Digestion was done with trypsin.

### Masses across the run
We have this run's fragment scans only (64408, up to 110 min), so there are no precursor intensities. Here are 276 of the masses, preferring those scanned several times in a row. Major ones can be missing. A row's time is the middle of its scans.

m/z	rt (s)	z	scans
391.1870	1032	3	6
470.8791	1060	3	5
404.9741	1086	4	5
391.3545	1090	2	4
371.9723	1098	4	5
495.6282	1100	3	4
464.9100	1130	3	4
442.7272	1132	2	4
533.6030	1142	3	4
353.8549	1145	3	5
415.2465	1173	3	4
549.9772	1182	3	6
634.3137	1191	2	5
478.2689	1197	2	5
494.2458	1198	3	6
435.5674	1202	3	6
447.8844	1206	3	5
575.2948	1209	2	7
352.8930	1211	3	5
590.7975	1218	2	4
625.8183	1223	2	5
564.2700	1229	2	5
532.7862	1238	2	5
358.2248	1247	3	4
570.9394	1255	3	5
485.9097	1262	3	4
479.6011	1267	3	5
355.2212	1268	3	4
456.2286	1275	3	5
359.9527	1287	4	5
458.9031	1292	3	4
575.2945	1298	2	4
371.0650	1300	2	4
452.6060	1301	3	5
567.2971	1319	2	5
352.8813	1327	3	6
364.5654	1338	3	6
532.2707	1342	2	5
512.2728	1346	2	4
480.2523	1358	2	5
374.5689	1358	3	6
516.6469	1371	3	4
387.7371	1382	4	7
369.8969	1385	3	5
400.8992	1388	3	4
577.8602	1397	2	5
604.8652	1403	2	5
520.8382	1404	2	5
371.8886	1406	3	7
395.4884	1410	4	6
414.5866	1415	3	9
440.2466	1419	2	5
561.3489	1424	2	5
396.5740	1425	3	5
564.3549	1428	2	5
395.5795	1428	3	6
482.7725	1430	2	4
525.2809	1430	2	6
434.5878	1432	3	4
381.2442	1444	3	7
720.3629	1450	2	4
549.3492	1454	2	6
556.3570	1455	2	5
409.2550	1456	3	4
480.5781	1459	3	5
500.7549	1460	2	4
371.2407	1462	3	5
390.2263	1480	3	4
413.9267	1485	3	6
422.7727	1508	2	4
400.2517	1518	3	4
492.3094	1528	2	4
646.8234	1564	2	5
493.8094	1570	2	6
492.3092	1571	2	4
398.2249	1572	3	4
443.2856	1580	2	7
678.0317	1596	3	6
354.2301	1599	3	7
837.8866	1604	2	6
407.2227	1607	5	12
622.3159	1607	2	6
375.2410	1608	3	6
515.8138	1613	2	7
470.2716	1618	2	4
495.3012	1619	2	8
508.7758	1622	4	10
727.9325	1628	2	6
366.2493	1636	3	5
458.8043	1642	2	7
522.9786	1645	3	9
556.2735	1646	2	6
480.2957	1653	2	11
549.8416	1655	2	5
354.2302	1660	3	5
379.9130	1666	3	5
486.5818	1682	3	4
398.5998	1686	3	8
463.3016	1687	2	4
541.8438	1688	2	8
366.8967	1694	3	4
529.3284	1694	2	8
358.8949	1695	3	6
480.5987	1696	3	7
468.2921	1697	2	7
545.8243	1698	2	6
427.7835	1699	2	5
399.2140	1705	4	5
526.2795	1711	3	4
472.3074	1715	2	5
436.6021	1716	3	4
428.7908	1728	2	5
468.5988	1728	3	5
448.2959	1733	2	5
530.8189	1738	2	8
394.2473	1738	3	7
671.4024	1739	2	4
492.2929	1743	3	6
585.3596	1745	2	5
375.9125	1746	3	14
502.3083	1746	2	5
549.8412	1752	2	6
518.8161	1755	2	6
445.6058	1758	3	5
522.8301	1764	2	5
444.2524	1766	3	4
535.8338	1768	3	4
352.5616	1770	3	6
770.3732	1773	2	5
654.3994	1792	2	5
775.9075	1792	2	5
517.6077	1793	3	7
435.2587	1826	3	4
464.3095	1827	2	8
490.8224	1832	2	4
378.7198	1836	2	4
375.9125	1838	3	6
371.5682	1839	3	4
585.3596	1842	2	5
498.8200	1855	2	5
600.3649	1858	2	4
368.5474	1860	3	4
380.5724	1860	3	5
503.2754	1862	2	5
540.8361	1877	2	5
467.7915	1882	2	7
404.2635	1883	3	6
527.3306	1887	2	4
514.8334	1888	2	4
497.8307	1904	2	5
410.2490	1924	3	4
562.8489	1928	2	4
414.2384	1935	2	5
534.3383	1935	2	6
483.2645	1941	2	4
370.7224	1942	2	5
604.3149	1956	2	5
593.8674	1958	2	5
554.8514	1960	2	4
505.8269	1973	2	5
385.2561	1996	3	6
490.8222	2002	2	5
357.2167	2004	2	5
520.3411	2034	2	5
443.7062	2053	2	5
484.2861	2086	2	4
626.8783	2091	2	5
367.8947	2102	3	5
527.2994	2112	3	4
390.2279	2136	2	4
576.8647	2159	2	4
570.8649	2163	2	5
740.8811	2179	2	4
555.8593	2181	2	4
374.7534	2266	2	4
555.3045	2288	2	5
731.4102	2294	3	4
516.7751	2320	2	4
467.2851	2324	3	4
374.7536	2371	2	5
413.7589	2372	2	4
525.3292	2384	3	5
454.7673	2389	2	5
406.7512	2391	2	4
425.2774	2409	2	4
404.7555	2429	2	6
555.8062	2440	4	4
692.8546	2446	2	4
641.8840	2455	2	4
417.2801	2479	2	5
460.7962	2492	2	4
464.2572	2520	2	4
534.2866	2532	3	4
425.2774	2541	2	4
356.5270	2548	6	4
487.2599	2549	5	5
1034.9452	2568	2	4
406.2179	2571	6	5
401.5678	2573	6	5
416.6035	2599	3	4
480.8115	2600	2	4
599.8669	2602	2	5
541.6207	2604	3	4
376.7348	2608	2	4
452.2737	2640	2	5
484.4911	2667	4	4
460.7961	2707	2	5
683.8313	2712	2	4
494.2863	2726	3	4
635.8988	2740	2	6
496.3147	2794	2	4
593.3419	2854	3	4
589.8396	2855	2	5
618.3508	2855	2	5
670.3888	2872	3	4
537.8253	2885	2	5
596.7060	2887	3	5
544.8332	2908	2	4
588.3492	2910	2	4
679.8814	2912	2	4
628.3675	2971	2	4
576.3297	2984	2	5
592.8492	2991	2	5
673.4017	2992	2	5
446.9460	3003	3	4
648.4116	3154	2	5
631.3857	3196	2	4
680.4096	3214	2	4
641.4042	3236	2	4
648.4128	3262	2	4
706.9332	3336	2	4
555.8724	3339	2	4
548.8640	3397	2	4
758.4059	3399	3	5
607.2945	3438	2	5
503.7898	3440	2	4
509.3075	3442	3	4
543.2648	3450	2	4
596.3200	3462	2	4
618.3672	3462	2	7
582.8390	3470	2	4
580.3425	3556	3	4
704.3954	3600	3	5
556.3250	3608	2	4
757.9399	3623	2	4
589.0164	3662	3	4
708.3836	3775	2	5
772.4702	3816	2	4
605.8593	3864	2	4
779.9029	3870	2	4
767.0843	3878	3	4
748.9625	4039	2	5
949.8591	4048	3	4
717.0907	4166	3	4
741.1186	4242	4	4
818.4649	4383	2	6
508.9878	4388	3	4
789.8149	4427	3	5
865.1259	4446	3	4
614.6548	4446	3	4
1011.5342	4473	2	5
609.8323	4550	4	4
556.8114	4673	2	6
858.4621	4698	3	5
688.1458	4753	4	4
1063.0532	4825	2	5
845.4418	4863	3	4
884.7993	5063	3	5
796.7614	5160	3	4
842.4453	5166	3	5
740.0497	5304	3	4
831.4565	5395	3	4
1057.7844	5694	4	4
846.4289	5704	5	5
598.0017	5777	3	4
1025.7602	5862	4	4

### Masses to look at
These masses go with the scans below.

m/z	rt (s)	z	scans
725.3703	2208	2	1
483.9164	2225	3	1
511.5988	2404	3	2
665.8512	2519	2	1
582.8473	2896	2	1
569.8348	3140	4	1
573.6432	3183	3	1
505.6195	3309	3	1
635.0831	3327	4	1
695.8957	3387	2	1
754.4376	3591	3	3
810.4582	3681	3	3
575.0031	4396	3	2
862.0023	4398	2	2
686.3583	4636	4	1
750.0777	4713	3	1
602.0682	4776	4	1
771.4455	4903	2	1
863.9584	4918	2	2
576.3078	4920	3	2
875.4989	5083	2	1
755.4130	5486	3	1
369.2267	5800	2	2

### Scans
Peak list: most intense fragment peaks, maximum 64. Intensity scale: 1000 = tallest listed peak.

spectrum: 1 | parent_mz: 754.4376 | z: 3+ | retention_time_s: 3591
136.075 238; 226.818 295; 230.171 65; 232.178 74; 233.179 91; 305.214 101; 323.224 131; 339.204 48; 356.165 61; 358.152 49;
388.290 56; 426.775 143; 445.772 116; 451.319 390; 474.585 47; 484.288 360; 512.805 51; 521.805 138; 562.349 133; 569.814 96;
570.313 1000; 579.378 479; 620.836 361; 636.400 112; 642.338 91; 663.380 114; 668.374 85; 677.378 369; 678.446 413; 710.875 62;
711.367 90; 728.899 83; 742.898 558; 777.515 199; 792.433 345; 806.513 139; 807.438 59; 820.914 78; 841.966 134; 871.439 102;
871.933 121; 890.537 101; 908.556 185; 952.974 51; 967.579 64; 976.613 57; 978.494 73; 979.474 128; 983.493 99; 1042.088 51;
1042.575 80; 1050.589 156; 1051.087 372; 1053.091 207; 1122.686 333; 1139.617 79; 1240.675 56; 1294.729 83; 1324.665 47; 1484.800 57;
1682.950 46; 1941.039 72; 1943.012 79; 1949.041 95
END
Best match: [TMTpro]-K[TMTpro]DDGN[Deamidated]TIMVVQK[TMTpro]
Chance of being right: 0.99
Peak identities: 451.319: y1, 579.378: y2, 678.446: y3, 777.515: y4, 908.556: y5, 1122.686: y7, 1294.729: y9, 426.775: b2^2+, 484.288: b3^2+, 1139.617: b5, 570.313: b5^2+, 1240.675: b6, 620.836: b6^2+, 677.378: b7^2+, 1484.800: b8, 742.898: b8^2+, 792.433: b9^2+, 841.966: b10^2+, 562.349: y2-NH3, 668.374: b7-H2O^2+, 305.214: whole tag

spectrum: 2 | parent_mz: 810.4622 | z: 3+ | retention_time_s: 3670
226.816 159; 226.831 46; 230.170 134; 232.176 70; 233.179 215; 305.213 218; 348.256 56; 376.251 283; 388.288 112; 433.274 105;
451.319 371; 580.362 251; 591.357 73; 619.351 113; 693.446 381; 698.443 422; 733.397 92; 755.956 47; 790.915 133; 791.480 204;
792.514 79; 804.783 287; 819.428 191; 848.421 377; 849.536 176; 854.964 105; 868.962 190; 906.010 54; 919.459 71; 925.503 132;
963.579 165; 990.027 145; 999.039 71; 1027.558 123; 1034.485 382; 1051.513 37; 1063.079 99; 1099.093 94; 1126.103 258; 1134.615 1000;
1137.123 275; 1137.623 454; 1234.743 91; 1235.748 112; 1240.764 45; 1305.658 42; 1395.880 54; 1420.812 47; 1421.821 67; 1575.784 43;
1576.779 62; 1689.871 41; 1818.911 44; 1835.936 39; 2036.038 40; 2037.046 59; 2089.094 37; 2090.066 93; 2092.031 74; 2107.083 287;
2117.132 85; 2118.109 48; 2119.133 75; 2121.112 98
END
Best match: [TMTpro]-AGWNDADK[TMTpro]NGVLEK[TMTpro]
Chance of being right: 0.90
Peak identities: 451.319: y1, 580.362: y2, 693.446: y3, 792.514: y4, 849.536: y5, 963.579: y6, 1395.880: y7, 698.443: y7^2+, 755.956: y8^2+, 791.480: y9^2+, 906.010: y11^2+, 1027.558: y13^2+, 376.251: b1, 433.274: b2, 619.351: b3, 733.397: b4, 848.421: b5, 919.459: b6, 1034.485: b7, 790.915: b9^2+, 819.428: b10^2+, 868.962: b11^2+, 925.503: b12^2+, 990.027: b13^2+, 348.256: a1, 591.357: a3, 804.783: parent-NH3^3+, 305.213: whole tag

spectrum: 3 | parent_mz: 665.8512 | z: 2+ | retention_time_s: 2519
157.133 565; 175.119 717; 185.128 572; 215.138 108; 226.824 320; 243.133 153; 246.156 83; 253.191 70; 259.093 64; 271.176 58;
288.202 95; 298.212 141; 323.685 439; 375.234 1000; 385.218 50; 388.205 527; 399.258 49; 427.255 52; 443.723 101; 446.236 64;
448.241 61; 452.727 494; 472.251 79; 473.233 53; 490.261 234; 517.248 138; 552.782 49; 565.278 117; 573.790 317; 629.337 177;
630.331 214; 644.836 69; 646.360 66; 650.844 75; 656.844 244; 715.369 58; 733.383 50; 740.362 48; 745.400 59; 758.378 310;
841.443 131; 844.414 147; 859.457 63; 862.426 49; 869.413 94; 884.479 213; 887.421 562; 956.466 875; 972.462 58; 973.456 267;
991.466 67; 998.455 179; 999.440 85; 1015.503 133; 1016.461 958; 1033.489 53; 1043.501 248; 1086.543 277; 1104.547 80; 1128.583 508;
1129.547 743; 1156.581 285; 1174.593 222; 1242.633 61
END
Best match: ALLEEERDSLR
Chance of being right: 0.99
Peak identities: 175.119: y1, 288.202: y2, 375.234: y3, 490.261: y4, 646.360: y5, 323.685: y5^2+, 388.205: y6^2+, 452.727: y7^2+, 1033.489: y8, 517.248: y8^2+, 573.790: y9^2+, 630.331: y10^2+, 185.128: b2, 298.212: b3, 427.255: b4, 841.443: b7, 956.466: b8, 1043.501: b9, 1156.581: b10, 271.176: y2-NH3, 472.251: y4-H2O, 473.233: y4-NH3, 629.337: y5-NH3, 758.378: y6-NH3, 887.421: y7-NH3, 443.723: y7-H2O^2+, 1016.461: y8-NH3, 1129.547: y9-NH3, 565.278: y9-NH3^2+, 1242.633: y10-NH3, 157.133: a2, 399.258: a4, 1015.503: a9, 1128.583: a10, 656.844: parent-H2O^2+, 215.138: int LE-CO, 243.133: int LE, 259.093: int EE

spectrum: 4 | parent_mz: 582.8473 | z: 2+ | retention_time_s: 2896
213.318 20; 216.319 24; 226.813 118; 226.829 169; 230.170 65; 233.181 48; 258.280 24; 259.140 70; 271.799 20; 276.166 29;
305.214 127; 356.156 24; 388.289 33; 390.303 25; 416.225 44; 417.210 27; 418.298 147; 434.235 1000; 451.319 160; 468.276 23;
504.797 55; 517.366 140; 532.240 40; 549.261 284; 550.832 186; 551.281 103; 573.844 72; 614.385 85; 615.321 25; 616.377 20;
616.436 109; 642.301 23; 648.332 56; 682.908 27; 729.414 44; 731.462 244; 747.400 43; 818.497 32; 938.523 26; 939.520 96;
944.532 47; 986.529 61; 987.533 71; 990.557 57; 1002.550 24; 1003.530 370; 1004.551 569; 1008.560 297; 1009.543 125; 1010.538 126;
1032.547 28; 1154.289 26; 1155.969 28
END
Best match: [TMTpro]-LVVN[Deamidated]SATR
Chance of being right: 0.99
Peak identities: 276.166: y2, 434.235: y4, 549.261: y5, 648.332: y6, 747.400: y7, 418.298: b1, 517.366: b2, 616.436: b3, 731.462: b4, 818.497: b5, 259.140: y2-NH3, 416.225: y4-H2O, 417.210: y4-NH3, 532.240: y5-NH3, 390.303: a1, 573.844: parent-H2O^2+, 305.214: whole tag

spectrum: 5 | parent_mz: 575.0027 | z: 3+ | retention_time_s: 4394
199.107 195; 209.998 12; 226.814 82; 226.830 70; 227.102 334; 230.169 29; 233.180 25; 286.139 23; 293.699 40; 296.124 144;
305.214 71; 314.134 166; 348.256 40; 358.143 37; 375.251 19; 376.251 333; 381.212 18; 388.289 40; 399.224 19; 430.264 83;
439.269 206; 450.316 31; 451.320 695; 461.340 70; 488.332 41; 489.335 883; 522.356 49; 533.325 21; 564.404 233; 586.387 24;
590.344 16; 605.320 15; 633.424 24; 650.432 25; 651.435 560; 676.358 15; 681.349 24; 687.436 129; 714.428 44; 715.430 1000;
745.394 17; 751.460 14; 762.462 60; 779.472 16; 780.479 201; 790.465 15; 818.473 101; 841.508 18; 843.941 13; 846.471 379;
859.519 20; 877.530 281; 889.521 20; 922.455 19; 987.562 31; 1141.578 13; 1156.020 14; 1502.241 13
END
Best match: [TMTpro]-ALPEMPESLK[TMTpro]
Chance of being right: 0.99
Peak identities: 451.320: y1, 564.404: y2, 651.435: y3, 780.479: y4, 877.530: y5, 439.269: y5^2+, 376.251: b1, 489.335: b2, 586.387: b3, 715.430: b4, 846.471: b5, 633.424: y3-H2O, 762.462: y4-H2O, 859.519: y5-H2O, 430.264: y5-H2O^2+, 1141.578: b8-H2O, 348.256: a1, 461.340: a2, 687.436: a4, 818.473: a5, 199.107: int PE-CO, 227.102: int PE, 296.124: int PES-H2O, 314.134: int PES, 358.143: int PEM, 305.214: whole tag

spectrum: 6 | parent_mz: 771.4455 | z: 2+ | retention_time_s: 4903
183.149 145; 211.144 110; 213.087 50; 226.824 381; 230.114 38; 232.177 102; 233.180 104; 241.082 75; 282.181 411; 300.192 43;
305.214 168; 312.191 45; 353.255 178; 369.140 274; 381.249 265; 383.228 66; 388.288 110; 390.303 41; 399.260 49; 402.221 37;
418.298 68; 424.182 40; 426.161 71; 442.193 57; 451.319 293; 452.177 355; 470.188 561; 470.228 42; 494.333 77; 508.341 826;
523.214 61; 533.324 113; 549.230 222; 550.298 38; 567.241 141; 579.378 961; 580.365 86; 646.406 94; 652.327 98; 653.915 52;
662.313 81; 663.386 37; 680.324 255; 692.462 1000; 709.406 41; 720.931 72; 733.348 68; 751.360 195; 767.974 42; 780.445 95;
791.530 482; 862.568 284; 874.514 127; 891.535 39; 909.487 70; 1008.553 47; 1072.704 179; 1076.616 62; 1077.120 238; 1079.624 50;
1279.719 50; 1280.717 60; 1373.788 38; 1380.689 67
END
Best match: none found
A peptide near this m/z would explain some peaks: [TMTpro]-IDLLDK[TMTpro]VEAEEK[TMTpro]/3 at m/z 772.13, with 451.319: y1, 533.324: b2, 580.365: y2, 646.406: b3, 709.406: y3, 780.445: y4, 909.487: y5, 1008.553: y6

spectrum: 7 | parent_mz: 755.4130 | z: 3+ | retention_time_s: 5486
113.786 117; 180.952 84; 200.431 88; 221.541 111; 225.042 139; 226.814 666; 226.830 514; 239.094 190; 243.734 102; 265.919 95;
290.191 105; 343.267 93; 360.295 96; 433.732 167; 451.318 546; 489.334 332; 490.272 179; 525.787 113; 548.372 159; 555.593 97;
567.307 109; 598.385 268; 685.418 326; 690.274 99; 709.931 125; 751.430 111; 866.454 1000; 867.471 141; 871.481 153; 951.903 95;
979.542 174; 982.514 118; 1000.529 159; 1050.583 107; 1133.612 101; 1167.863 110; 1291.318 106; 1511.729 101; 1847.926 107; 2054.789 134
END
Best match: [TMTpro]-AIFDDLATLEGESFK[TMTpro]
Chance of being right: 0.99
Peak identities: 451.318: y1, 598.385: y2, 685.418: y3, 871.481: y5, 1000.529: y6, 489.334: b2, 751.430: b4, 866.454: b5, 979.542: b6, 1050.583: b7, 982.514: y6-H2O, 1133.612: b8-H2O

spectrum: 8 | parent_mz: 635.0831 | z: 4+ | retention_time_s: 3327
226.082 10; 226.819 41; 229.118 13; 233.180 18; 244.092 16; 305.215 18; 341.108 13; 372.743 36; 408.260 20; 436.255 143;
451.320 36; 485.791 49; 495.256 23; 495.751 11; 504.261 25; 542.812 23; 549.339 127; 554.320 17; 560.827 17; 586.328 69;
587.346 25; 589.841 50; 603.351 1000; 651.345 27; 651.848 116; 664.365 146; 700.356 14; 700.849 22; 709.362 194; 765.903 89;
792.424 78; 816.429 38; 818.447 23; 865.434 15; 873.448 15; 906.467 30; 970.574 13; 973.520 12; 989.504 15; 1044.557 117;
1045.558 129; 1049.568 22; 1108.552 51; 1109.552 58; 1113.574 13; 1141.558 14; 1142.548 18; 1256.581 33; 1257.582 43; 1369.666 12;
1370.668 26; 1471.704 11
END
Best match: [TMTpro]-MIDQNTLDMSNPEHRK[TMTpro]
Chance of being right: 0.99
Peak identities: 451.320: y1, 372.743: y3^2+, 970.574: y5, 485.791: y5^2+, 542.812: y6^2+, 586.328: y7^2+, 651.848: y8^2+, 709.362: y9^2+, 765.903: y10^2+, 816.429: y11^2+, 873.448: y12^2+, 436.255: b1, 549.339: b2, 664.365: b3, 792.424: b4, 906.467: b5, 700.356: y9-H2O^2+, 700.849: y9-NH3^2+, 989.504: b6-H2O, 408.260: a1, 305.215: whole tag

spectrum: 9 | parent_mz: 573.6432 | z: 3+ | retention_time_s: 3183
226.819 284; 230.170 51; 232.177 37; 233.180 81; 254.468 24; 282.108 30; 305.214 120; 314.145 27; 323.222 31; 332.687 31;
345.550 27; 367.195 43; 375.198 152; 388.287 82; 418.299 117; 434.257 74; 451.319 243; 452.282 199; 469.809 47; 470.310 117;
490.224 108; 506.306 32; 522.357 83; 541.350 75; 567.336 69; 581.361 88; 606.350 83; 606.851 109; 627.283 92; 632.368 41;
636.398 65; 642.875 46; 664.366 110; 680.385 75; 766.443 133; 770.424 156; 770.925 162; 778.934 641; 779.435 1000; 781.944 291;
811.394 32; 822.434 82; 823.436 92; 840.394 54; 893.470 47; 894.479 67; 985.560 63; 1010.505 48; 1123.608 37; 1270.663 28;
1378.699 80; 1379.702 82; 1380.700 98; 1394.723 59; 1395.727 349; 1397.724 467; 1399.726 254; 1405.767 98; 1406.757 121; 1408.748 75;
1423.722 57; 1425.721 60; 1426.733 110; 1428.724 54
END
Best match: [TMTpro]-LYQGINVHN[Deamidated]AER
Chance of being right: 0.90
Peak identities: 375.198: y3, 490.224: y4, 627.283: y5, 314.145: y5^2+, 840.394: y7, 1010.505: y9, 418.299: b1, 581.361: b2, 766.443: b4, 606.350: b8-H2O^2+, 305.214: whole tag, 606.851: b8-H2O^2+ M+1

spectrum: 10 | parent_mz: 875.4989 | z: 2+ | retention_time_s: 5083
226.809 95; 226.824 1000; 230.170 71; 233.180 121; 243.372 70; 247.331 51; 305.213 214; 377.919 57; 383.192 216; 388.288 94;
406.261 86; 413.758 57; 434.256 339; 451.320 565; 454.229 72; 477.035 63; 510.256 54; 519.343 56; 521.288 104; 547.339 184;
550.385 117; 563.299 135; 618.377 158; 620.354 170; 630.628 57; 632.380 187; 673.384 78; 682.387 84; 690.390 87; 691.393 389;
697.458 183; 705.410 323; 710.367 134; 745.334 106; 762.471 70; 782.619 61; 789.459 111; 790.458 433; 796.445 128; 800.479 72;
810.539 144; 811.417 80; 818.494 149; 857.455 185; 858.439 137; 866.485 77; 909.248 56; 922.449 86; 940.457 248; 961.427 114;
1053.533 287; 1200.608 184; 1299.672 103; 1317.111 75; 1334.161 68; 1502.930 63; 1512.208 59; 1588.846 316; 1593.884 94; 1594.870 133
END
Best match: [TMTpro]-Q[Deamidated]EFTELFVK[TMTpro]
Chance of being right: 0.99
Peak identities: 451.320: y1, 550.385: y2, 697.458: y3, 810.539: y4, 434.256: b1, 563.299: b2, 710.367: b3, 811.417: b4, 940.457: b5, 1053.533: b6, 1200.608: b7, 1299.672: b8, 922.449: b5-H2O, 406.261: a1, 866.485: parent-H2O^2+, 305.213: whole tag

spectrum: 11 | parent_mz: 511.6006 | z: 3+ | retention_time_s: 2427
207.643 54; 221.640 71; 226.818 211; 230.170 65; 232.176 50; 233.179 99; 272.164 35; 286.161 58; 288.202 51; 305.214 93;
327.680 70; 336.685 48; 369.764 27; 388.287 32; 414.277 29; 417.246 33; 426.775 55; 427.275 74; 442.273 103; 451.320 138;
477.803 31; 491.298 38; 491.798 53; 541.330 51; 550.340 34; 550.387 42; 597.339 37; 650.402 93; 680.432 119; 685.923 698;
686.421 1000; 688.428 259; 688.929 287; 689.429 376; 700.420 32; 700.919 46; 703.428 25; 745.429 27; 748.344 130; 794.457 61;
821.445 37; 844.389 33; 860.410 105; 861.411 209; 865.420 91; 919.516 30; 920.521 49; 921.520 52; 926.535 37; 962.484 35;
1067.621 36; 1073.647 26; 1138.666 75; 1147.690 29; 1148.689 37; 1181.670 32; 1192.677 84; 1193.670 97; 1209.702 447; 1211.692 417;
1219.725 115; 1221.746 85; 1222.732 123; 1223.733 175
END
Best match: [TMTpro]-HETISEDELR
Chance of being right: 0.90
Peak identities: 288.202: y2, 417.246: y3, 748.344: y6, 962.484: y8, 442.273: b1, 221.640: b1^2+, 286.161: b2^2+, 336.685: b3^2+, 327.680: b3-H2O^2+, 414.277: a1, 305.214: whole tag

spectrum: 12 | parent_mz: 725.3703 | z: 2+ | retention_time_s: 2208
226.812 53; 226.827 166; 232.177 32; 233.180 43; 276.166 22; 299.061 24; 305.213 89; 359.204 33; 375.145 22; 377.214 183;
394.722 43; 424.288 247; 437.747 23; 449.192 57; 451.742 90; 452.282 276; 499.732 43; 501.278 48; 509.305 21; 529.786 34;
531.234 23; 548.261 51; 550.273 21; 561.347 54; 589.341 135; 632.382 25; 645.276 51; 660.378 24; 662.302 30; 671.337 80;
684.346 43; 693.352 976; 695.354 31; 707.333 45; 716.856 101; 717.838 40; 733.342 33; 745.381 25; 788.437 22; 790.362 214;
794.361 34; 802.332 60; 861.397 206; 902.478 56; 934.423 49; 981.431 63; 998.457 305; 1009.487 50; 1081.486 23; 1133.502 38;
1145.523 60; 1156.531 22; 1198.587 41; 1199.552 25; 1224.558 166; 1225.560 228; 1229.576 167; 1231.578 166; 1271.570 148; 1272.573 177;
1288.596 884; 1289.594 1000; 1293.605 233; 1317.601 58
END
Best match: [TMTpro]-FHAGANVGC[Carbamidomethyl]GR
Chance of being right: 0.99
Peak identities: 449.192: y4, 548.261: y5, 662.302: y6, 733.342: y7, 790.362: y8, 861.397: y9, 998.457: y10, 499.732: y10^2+, 452.282: b1, 589.341: b2, 660.378: b3, 788.437: b5, 394.722: b5^2+, 902.478: b6, 451.742: b6^2+, 501.278: b7^2+, 529.786: b8^2+, 375.145: y3-NH3, 531.234: y5-NH3, 645.276: y6-NH3, 981.431: y10-NH3, 424.288: a1, 561.347: a2, 632.382: a3, 716.856: parent-NH3^2+, 305.213: whole tag

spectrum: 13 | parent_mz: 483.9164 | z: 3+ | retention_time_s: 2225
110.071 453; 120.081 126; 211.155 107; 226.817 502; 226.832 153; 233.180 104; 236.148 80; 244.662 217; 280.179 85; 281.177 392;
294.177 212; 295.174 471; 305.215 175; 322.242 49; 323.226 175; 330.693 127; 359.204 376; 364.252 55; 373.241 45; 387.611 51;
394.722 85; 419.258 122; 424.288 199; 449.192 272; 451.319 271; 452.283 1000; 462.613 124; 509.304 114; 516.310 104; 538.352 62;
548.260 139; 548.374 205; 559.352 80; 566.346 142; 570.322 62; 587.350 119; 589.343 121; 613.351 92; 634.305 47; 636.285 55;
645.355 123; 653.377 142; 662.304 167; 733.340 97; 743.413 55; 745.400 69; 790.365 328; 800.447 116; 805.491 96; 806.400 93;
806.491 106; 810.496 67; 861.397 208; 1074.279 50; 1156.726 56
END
The same neutral mass as scan 12, in a different charge state and at about the same time. Recurring here: that scan's b2, b5^2+, y4, y5, y6, y7, y8 and y9.
Best match: [TMTpro]-FHAGANVGC[Carbamidomethyl]GR
Chance of being right: 0.99
Peak identities: 449.192: y4, 548.260: y5, 662.304: y6, 733.340: y7, 790.365: y8, 861.397: y9, 452.283: b1, 589.343: b2, 295.174: b2^2+, 330.693: b3^2+, 359.204: b4^2+, 394.722: b5^2+, 424.288: a1, 110.071: imm H, 120.081: imm F, 305.215: whole tag

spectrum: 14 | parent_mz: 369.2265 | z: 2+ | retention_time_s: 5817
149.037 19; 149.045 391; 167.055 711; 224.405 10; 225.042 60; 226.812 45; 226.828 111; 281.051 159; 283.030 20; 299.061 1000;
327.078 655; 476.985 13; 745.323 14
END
Best match: unknown

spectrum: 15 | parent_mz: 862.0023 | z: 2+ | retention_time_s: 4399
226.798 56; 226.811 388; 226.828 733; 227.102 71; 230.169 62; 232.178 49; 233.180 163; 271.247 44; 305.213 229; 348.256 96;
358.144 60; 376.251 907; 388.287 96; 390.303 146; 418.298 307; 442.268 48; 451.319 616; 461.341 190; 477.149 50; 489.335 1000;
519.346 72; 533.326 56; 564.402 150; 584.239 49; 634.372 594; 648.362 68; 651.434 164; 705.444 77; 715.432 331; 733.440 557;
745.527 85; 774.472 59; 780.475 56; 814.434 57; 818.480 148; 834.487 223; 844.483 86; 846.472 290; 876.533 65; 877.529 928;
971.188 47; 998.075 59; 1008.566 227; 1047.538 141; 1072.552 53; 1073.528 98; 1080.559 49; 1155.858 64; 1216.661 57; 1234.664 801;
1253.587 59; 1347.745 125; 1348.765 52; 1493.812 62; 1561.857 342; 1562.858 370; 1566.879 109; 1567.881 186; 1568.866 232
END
Same neutral mass as scan 5, at another charge and at about the same time. The peaks in common include that scan's b2, b4, b5, y1, y2, y3, y4 and y5.
Best match: [TMTpro]-ALPEMPESLK[TMTpro]
Chance of being right: 0.99
Peak identities: 451.319: y1, 564.402: y2, 651.434: y3, 780.475: y4, 877.529: y5, 1008.566: y6, 1234.664: y8, 1347.745: y9, 376.251: b1, 489.335: b2, 715.432: b4, 846.472: b5, 1216.661: y8-H2O, 348.256: a1, 461.341: a2, 818.480: a5, 227.102: int PE, 358.144: int PEM, 584.239: int PEMPE, 305.213: whole tag

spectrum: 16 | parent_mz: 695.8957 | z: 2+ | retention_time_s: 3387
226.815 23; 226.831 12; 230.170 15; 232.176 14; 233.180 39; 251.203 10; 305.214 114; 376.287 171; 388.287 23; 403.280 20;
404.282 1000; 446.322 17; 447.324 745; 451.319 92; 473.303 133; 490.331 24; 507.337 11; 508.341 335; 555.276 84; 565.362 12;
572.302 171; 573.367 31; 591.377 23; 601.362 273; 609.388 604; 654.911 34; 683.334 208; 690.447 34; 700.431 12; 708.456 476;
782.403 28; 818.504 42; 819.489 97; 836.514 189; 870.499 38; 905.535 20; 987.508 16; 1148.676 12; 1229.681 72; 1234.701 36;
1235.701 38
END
Best match: [TMTpro]-VC[Trioxidation]QVTGK[TMTpro]
Chance of being right: 0.90
Peak identities: 451.319: y1, 508.341: y2, 609.388: y3, 708.456: y4, 836.514: y5, 987.508: y6, 404.282: b1, 555.276: b2, 683.334: b3, 782.403: b4, 490.331: y2-H2O, 591.377: y3-H2O, 690.447: y4-H2O, 818.504: y5-H2O, 819.489: y5-NH3, 376.287: a1, 305.214: whole tag

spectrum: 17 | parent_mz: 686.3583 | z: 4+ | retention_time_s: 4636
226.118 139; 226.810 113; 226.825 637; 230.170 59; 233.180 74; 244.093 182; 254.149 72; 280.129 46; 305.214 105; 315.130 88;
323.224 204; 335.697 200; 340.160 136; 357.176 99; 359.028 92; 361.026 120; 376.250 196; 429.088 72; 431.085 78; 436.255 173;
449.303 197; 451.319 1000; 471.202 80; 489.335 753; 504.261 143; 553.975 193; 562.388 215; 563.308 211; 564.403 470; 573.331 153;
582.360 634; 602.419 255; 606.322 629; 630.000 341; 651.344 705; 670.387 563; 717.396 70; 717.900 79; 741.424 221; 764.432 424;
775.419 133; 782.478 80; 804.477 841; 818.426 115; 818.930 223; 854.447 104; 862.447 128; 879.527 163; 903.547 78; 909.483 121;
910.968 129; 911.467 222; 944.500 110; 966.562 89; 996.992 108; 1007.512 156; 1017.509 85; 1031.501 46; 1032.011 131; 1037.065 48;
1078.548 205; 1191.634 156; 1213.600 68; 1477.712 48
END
Best match: [TMTpro]-MSQIQDALPQNMDSPTVMK[TMTpro]
Chance of being right: 0.99
Peak identities: 451.319: y1, 582.360: y2, 782.478: y4, 879.527: y5, 966.562: y6, 436.255: b1, 651.344: b3, 764.432: b4, 1007.512: b6, 1078.548: b7, 1191.634: b8, 315.130: int QDA, 340.160: int PQN, 357.176: int IQD, 471.202: int PQNM, 305.214: whole tag

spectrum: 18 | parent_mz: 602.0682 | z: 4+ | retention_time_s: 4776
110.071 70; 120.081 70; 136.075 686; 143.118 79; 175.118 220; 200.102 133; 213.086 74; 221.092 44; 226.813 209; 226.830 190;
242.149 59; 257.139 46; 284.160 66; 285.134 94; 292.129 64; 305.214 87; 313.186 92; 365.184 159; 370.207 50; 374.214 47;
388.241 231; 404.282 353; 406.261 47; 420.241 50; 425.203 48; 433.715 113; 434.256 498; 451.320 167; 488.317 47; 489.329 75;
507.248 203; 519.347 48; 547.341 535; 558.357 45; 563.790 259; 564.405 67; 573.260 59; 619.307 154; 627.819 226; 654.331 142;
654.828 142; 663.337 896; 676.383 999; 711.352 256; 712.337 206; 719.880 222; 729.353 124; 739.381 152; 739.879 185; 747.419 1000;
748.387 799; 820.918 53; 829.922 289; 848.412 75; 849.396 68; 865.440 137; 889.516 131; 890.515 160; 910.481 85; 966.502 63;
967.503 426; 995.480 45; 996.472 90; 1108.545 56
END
Best match: [TMTpro]-ELEAYGIAQIFHPEDGRR
Chance of being right: 0.99
Peak identities: 175.118: y1, 388.241: y3, 365.184: y6^2+, 433.715: y7^2+, 507.248: y8^2+, 563.790: y9^2+, 627.819: y10^2+, 663.337: y11^2+, 719.880: y12^2+, 748.387: y13^2+, 829.922: y14^2+, 865.440: y15^2+, 434.256: b1, 547.341: b2, 676.383: b3, 747.419: b4, 910.481: b5, 967.503: b6, 711.352: y6-H2O, 712.337: y6-NH3, 848.412: y7-H2O, 849.396: y7-NH3, 425.203: y7-NH3^2+, 995.480: y8-H2O, 619.307: y10-NH3^2+, 654.331: y11-H2O^2+, 654.828: y11-NH3^2+, 739.381: y13-H2O^2+, 739.879: y13-NH3^2+, 820.918: y14-H2O^2+, 406.261: a1, 519.347: a2, 200.102: int AQ, 221.092: int YG, 242.149: int QI, 257.139: int FH-CO, 285.134: int FH, 292.129: int AYG, 313.186: int IAQ, 370.207: int GIAQ, 110.071: imm H, 120.081: imm F, 136.075: imm Y, 305.214: whole tag

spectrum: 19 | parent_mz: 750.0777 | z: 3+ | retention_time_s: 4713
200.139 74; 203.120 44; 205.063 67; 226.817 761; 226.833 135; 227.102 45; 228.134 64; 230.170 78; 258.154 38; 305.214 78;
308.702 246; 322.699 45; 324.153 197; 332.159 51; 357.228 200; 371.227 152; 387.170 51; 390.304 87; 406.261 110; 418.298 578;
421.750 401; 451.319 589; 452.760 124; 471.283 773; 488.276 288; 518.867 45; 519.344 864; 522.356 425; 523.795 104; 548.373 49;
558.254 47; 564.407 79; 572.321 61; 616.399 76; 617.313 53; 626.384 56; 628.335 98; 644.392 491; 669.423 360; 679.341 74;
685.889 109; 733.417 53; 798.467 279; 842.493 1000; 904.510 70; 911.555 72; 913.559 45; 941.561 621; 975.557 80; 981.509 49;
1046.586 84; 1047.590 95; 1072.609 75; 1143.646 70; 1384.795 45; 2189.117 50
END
Best match: [TMTpro]-IPEPYAAM[Oxidation]GSLEFAK[TMTpro]
Chance of being right: 0.99
Peak identities: 451.319: y1, 522.356: y2, 669.423: y3, 798.467: y4, 911.555: y5, 418.298: b1, 644.392: b3, 904.510: b5, 1046.586: b7, 628.335: y9-H2O^2+, 626.384: b3-H2O, 390.304: a1, 616.399: a3, 324.153: int PEP, 332.159: int PYA, 558.254: int PEPYA, 305.214: whole tag, 1047.590: b7 M+1

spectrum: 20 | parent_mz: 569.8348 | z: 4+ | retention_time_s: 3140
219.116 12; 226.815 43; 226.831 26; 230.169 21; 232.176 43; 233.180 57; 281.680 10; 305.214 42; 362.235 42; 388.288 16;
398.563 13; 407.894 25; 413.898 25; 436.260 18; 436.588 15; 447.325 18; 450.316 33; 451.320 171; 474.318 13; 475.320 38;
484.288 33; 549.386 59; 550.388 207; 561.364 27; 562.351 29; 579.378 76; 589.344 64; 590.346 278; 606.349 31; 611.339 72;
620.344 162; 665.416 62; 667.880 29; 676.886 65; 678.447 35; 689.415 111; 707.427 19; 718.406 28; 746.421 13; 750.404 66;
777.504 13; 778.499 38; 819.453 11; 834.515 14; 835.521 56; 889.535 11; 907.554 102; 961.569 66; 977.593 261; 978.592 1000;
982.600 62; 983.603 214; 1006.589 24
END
Against scan 1, the neutral mass is about 15.02 Da heavier. Recurring here: scan 1's b3^2+, y1, y2 and y3. Moved by the same mass, divided by the ion's charge: that scan's b8^2+ to 750.404.
Best match: [TMTpro]-K[TMTpro]DDGNTIM[Oxidation]VVQK[TMTpro]
Chance of being right: 0.99
Peak identities: 451.320: y1, 579.378: y2, 678.447: y3, 484.288: b3^2+, 620.344: b6^2+, 676.886: b7^2+, 750.404: b8^2+, 561.364: y2-H2O, 562.351: y2-NH3, 281.680: y2-NH3^2+, 835.521: b2-NH3, 1006.589: b4-H2O, 611.339: b6-H2O^2+, 667.880: b7-H2O^2+, 305.214: whole tag

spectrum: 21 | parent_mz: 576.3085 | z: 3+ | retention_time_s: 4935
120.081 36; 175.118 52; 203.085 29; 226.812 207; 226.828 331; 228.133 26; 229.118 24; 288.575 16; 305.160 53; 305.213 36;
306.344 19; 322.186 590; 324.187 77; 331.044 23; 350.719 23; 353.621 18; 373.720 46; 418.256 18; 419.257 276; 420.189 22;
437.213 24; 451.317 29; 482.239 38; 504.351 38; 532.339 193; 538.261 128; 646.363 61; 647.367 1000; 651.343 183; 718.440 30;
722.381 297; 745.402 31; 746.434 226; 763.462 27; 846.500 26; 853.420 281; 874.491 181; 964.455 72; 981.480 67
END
Best match: [TMTpro]-NIDVQMALTDFR
Chance of being right: 0.99
Peak identities: 175.118: y1, 322.186: y2, 437.213: y3, 538.261: y4, 651.343: y5, 722.381: y6, 853.420: y7, 981.480: y8, 419.257: b1, 532.339: b2, 647.367: b3, 746.434: b4, 874.491: b5, 305.160: y2-NH3, 420.189: y3-NH3, 964.455: y8-NH3, 482.239: y8-H2O^2+, 718.440: a4, 846.500: a5, 203.085: int MA, 228.133: int VQ, 229.118: int ID, 120.081: imm F, 305.213: whole tag

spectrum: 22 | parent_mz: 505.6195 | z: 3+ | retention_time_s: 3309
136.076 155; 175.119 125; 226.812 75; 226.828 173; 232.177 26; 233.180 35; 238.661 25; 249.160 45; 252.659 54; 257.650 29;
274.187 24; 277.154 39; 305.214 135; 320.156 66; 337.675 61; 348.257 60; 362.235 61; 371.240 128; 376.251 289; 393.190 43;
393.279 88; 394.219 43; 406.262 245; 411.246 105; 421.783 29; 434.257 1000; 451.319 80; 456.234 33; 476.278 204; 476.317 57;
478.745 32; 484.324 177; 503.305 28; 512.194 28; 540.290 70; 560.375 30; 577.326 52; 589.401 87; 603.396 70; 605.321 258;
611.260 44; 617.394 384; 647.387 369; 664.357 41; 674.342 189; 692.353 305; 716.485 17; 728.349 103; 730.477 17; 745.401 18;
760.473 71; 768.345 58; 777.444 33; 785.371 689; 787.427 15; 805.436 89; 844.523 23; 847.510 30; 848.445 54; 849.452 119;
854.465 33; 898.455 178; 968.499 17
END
Best match: [TMTpro]-AQIIGGMEHVR
Chance of being right: 0.99
Peak identities: 175.119: y1, 274.187: y2, 411.246: y3, 540.290: y4, 728.349: y6, 785.371: y7, 393.190: y7^2+, 898.455: y8, 376.251: b1, 617.394: b3, 730.477: b4, 844.523: b6, 394.219: y3-NH3, 768.345: y7-NH3, 348.257: a1, 476.317: a2, 589.401: a3, 305.214: whole tag

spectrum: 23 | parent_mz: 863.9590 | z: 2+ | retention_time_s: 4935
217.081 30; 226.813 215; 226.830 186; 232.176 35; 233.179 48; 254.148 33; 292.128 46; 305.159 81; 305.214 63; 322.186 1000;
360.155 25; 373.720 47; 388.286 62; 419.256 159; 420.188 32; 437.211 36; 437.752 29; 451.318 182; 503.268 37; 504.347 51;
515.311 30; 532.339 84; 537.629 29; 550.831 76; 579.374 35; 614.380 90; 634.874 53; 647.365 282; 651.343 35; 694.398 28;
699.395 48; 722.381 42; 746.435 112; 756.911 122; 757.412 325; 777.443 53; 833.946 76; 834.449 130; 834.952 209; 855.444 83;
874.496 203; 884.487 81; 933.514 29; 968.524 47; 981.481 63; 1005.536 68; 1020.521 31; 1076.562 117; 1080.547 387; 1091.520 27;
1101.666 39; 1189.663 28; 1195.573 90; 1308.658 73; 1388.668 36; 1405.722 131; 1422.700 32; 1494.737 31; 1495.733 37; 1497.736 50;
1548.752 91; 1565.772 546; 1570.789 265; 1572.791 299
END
Same neutral mass as scan 21, at another charge and at about the same time. Recurring here: that scan's b3, b4, b5, y2, y3, y5, y6 and y8.
Best match: [TMTpro]-NIDVQMALTDFR
Chance of being right: 0.99
Peak identities: 322.186: y2, 437.211: y3, 651.343: y5, 722.381: y6, 981.481: y8, 1080.547: y9, 1195.573: y10, 1308.658: y11, 419.256: b1, 532.339: b2, 647.365: b3, 746.435: b4, 874.496: b5, 1005.536: b6, 1076.562: b7, 1189.663: b8, 1405.722: b10, 305.159: y2-NH3, 420.188: y3-NH3, 515.311: b2-NH3, 504.347: a2, 855.444: parent-NH3^2+, 217.081: int TD, 305.214: whole tag

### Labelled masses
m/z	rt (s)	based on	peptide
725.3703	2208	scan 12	[TMTpro]-FHAGANVGC[Carbamidomethyl]GR
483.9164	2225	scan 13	[TMTpro]-FHAGANVGC[Carbamidomethyl]GR
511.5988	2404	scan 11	[TMTpro]-HETISEDELR
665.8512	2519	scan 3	ALLEEERDSLR
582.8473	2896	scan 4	[TMTpro]-LVVN[Deamidated]SATR
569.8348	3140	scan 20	[TMTpro]-K[TMTpro]DDGNTIM[Oxidation]VVQK[TMTpro]
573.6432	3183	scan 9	[TMTpro]-LYQGINVHN[Deamidated]AER
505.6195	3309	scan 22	[TMTpro]-AQIIGGMEHVR
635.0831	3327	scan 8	[TMTpro]-MIDQNTLDMSNPEHRK[TMTpro]
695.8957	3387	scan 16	[TMTpro]-VC[Trioxidation]QVTGK[TMTpro]
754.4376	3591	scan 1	[TMTpro]-K[TMTpro]DDGN[Deamidated]TIMVVQK[TMTpro]
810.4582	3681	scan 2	[TMTpro]-AGWNDADK[TMTpro]NGVLEK[TMTpro]
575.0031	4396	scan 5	[TMTpro]-ALPEMPESLK[TMTpro]
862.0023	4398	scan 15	[TMTpro]-ALPEMPESLK[TMTpro]
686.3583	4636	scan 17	[TMTpro]-MSQIQDALPQNMDSPTVMK[TMTpro]
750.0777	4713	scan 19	[TMTpro]-IPEPYAAM[Oxidation]GSLEFAK[TMTpro]
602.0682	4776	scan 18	[TMTpro]-ELEAYGIAQIFHPEDGRR
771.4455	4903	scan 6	unassigned
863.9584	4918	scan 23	[TMTpro]-NIDVQMALTDFR
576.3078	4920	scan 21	[TMTpro]-NIDVQMALTDFR
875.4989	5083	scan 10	[TMTpro]-Q[Deamidated]EFTELFVK[TMTpro]
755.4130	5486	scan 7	[TMTpro]-AIFDDLATLEGESFK[TMTpro]
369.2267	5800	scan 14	unassigned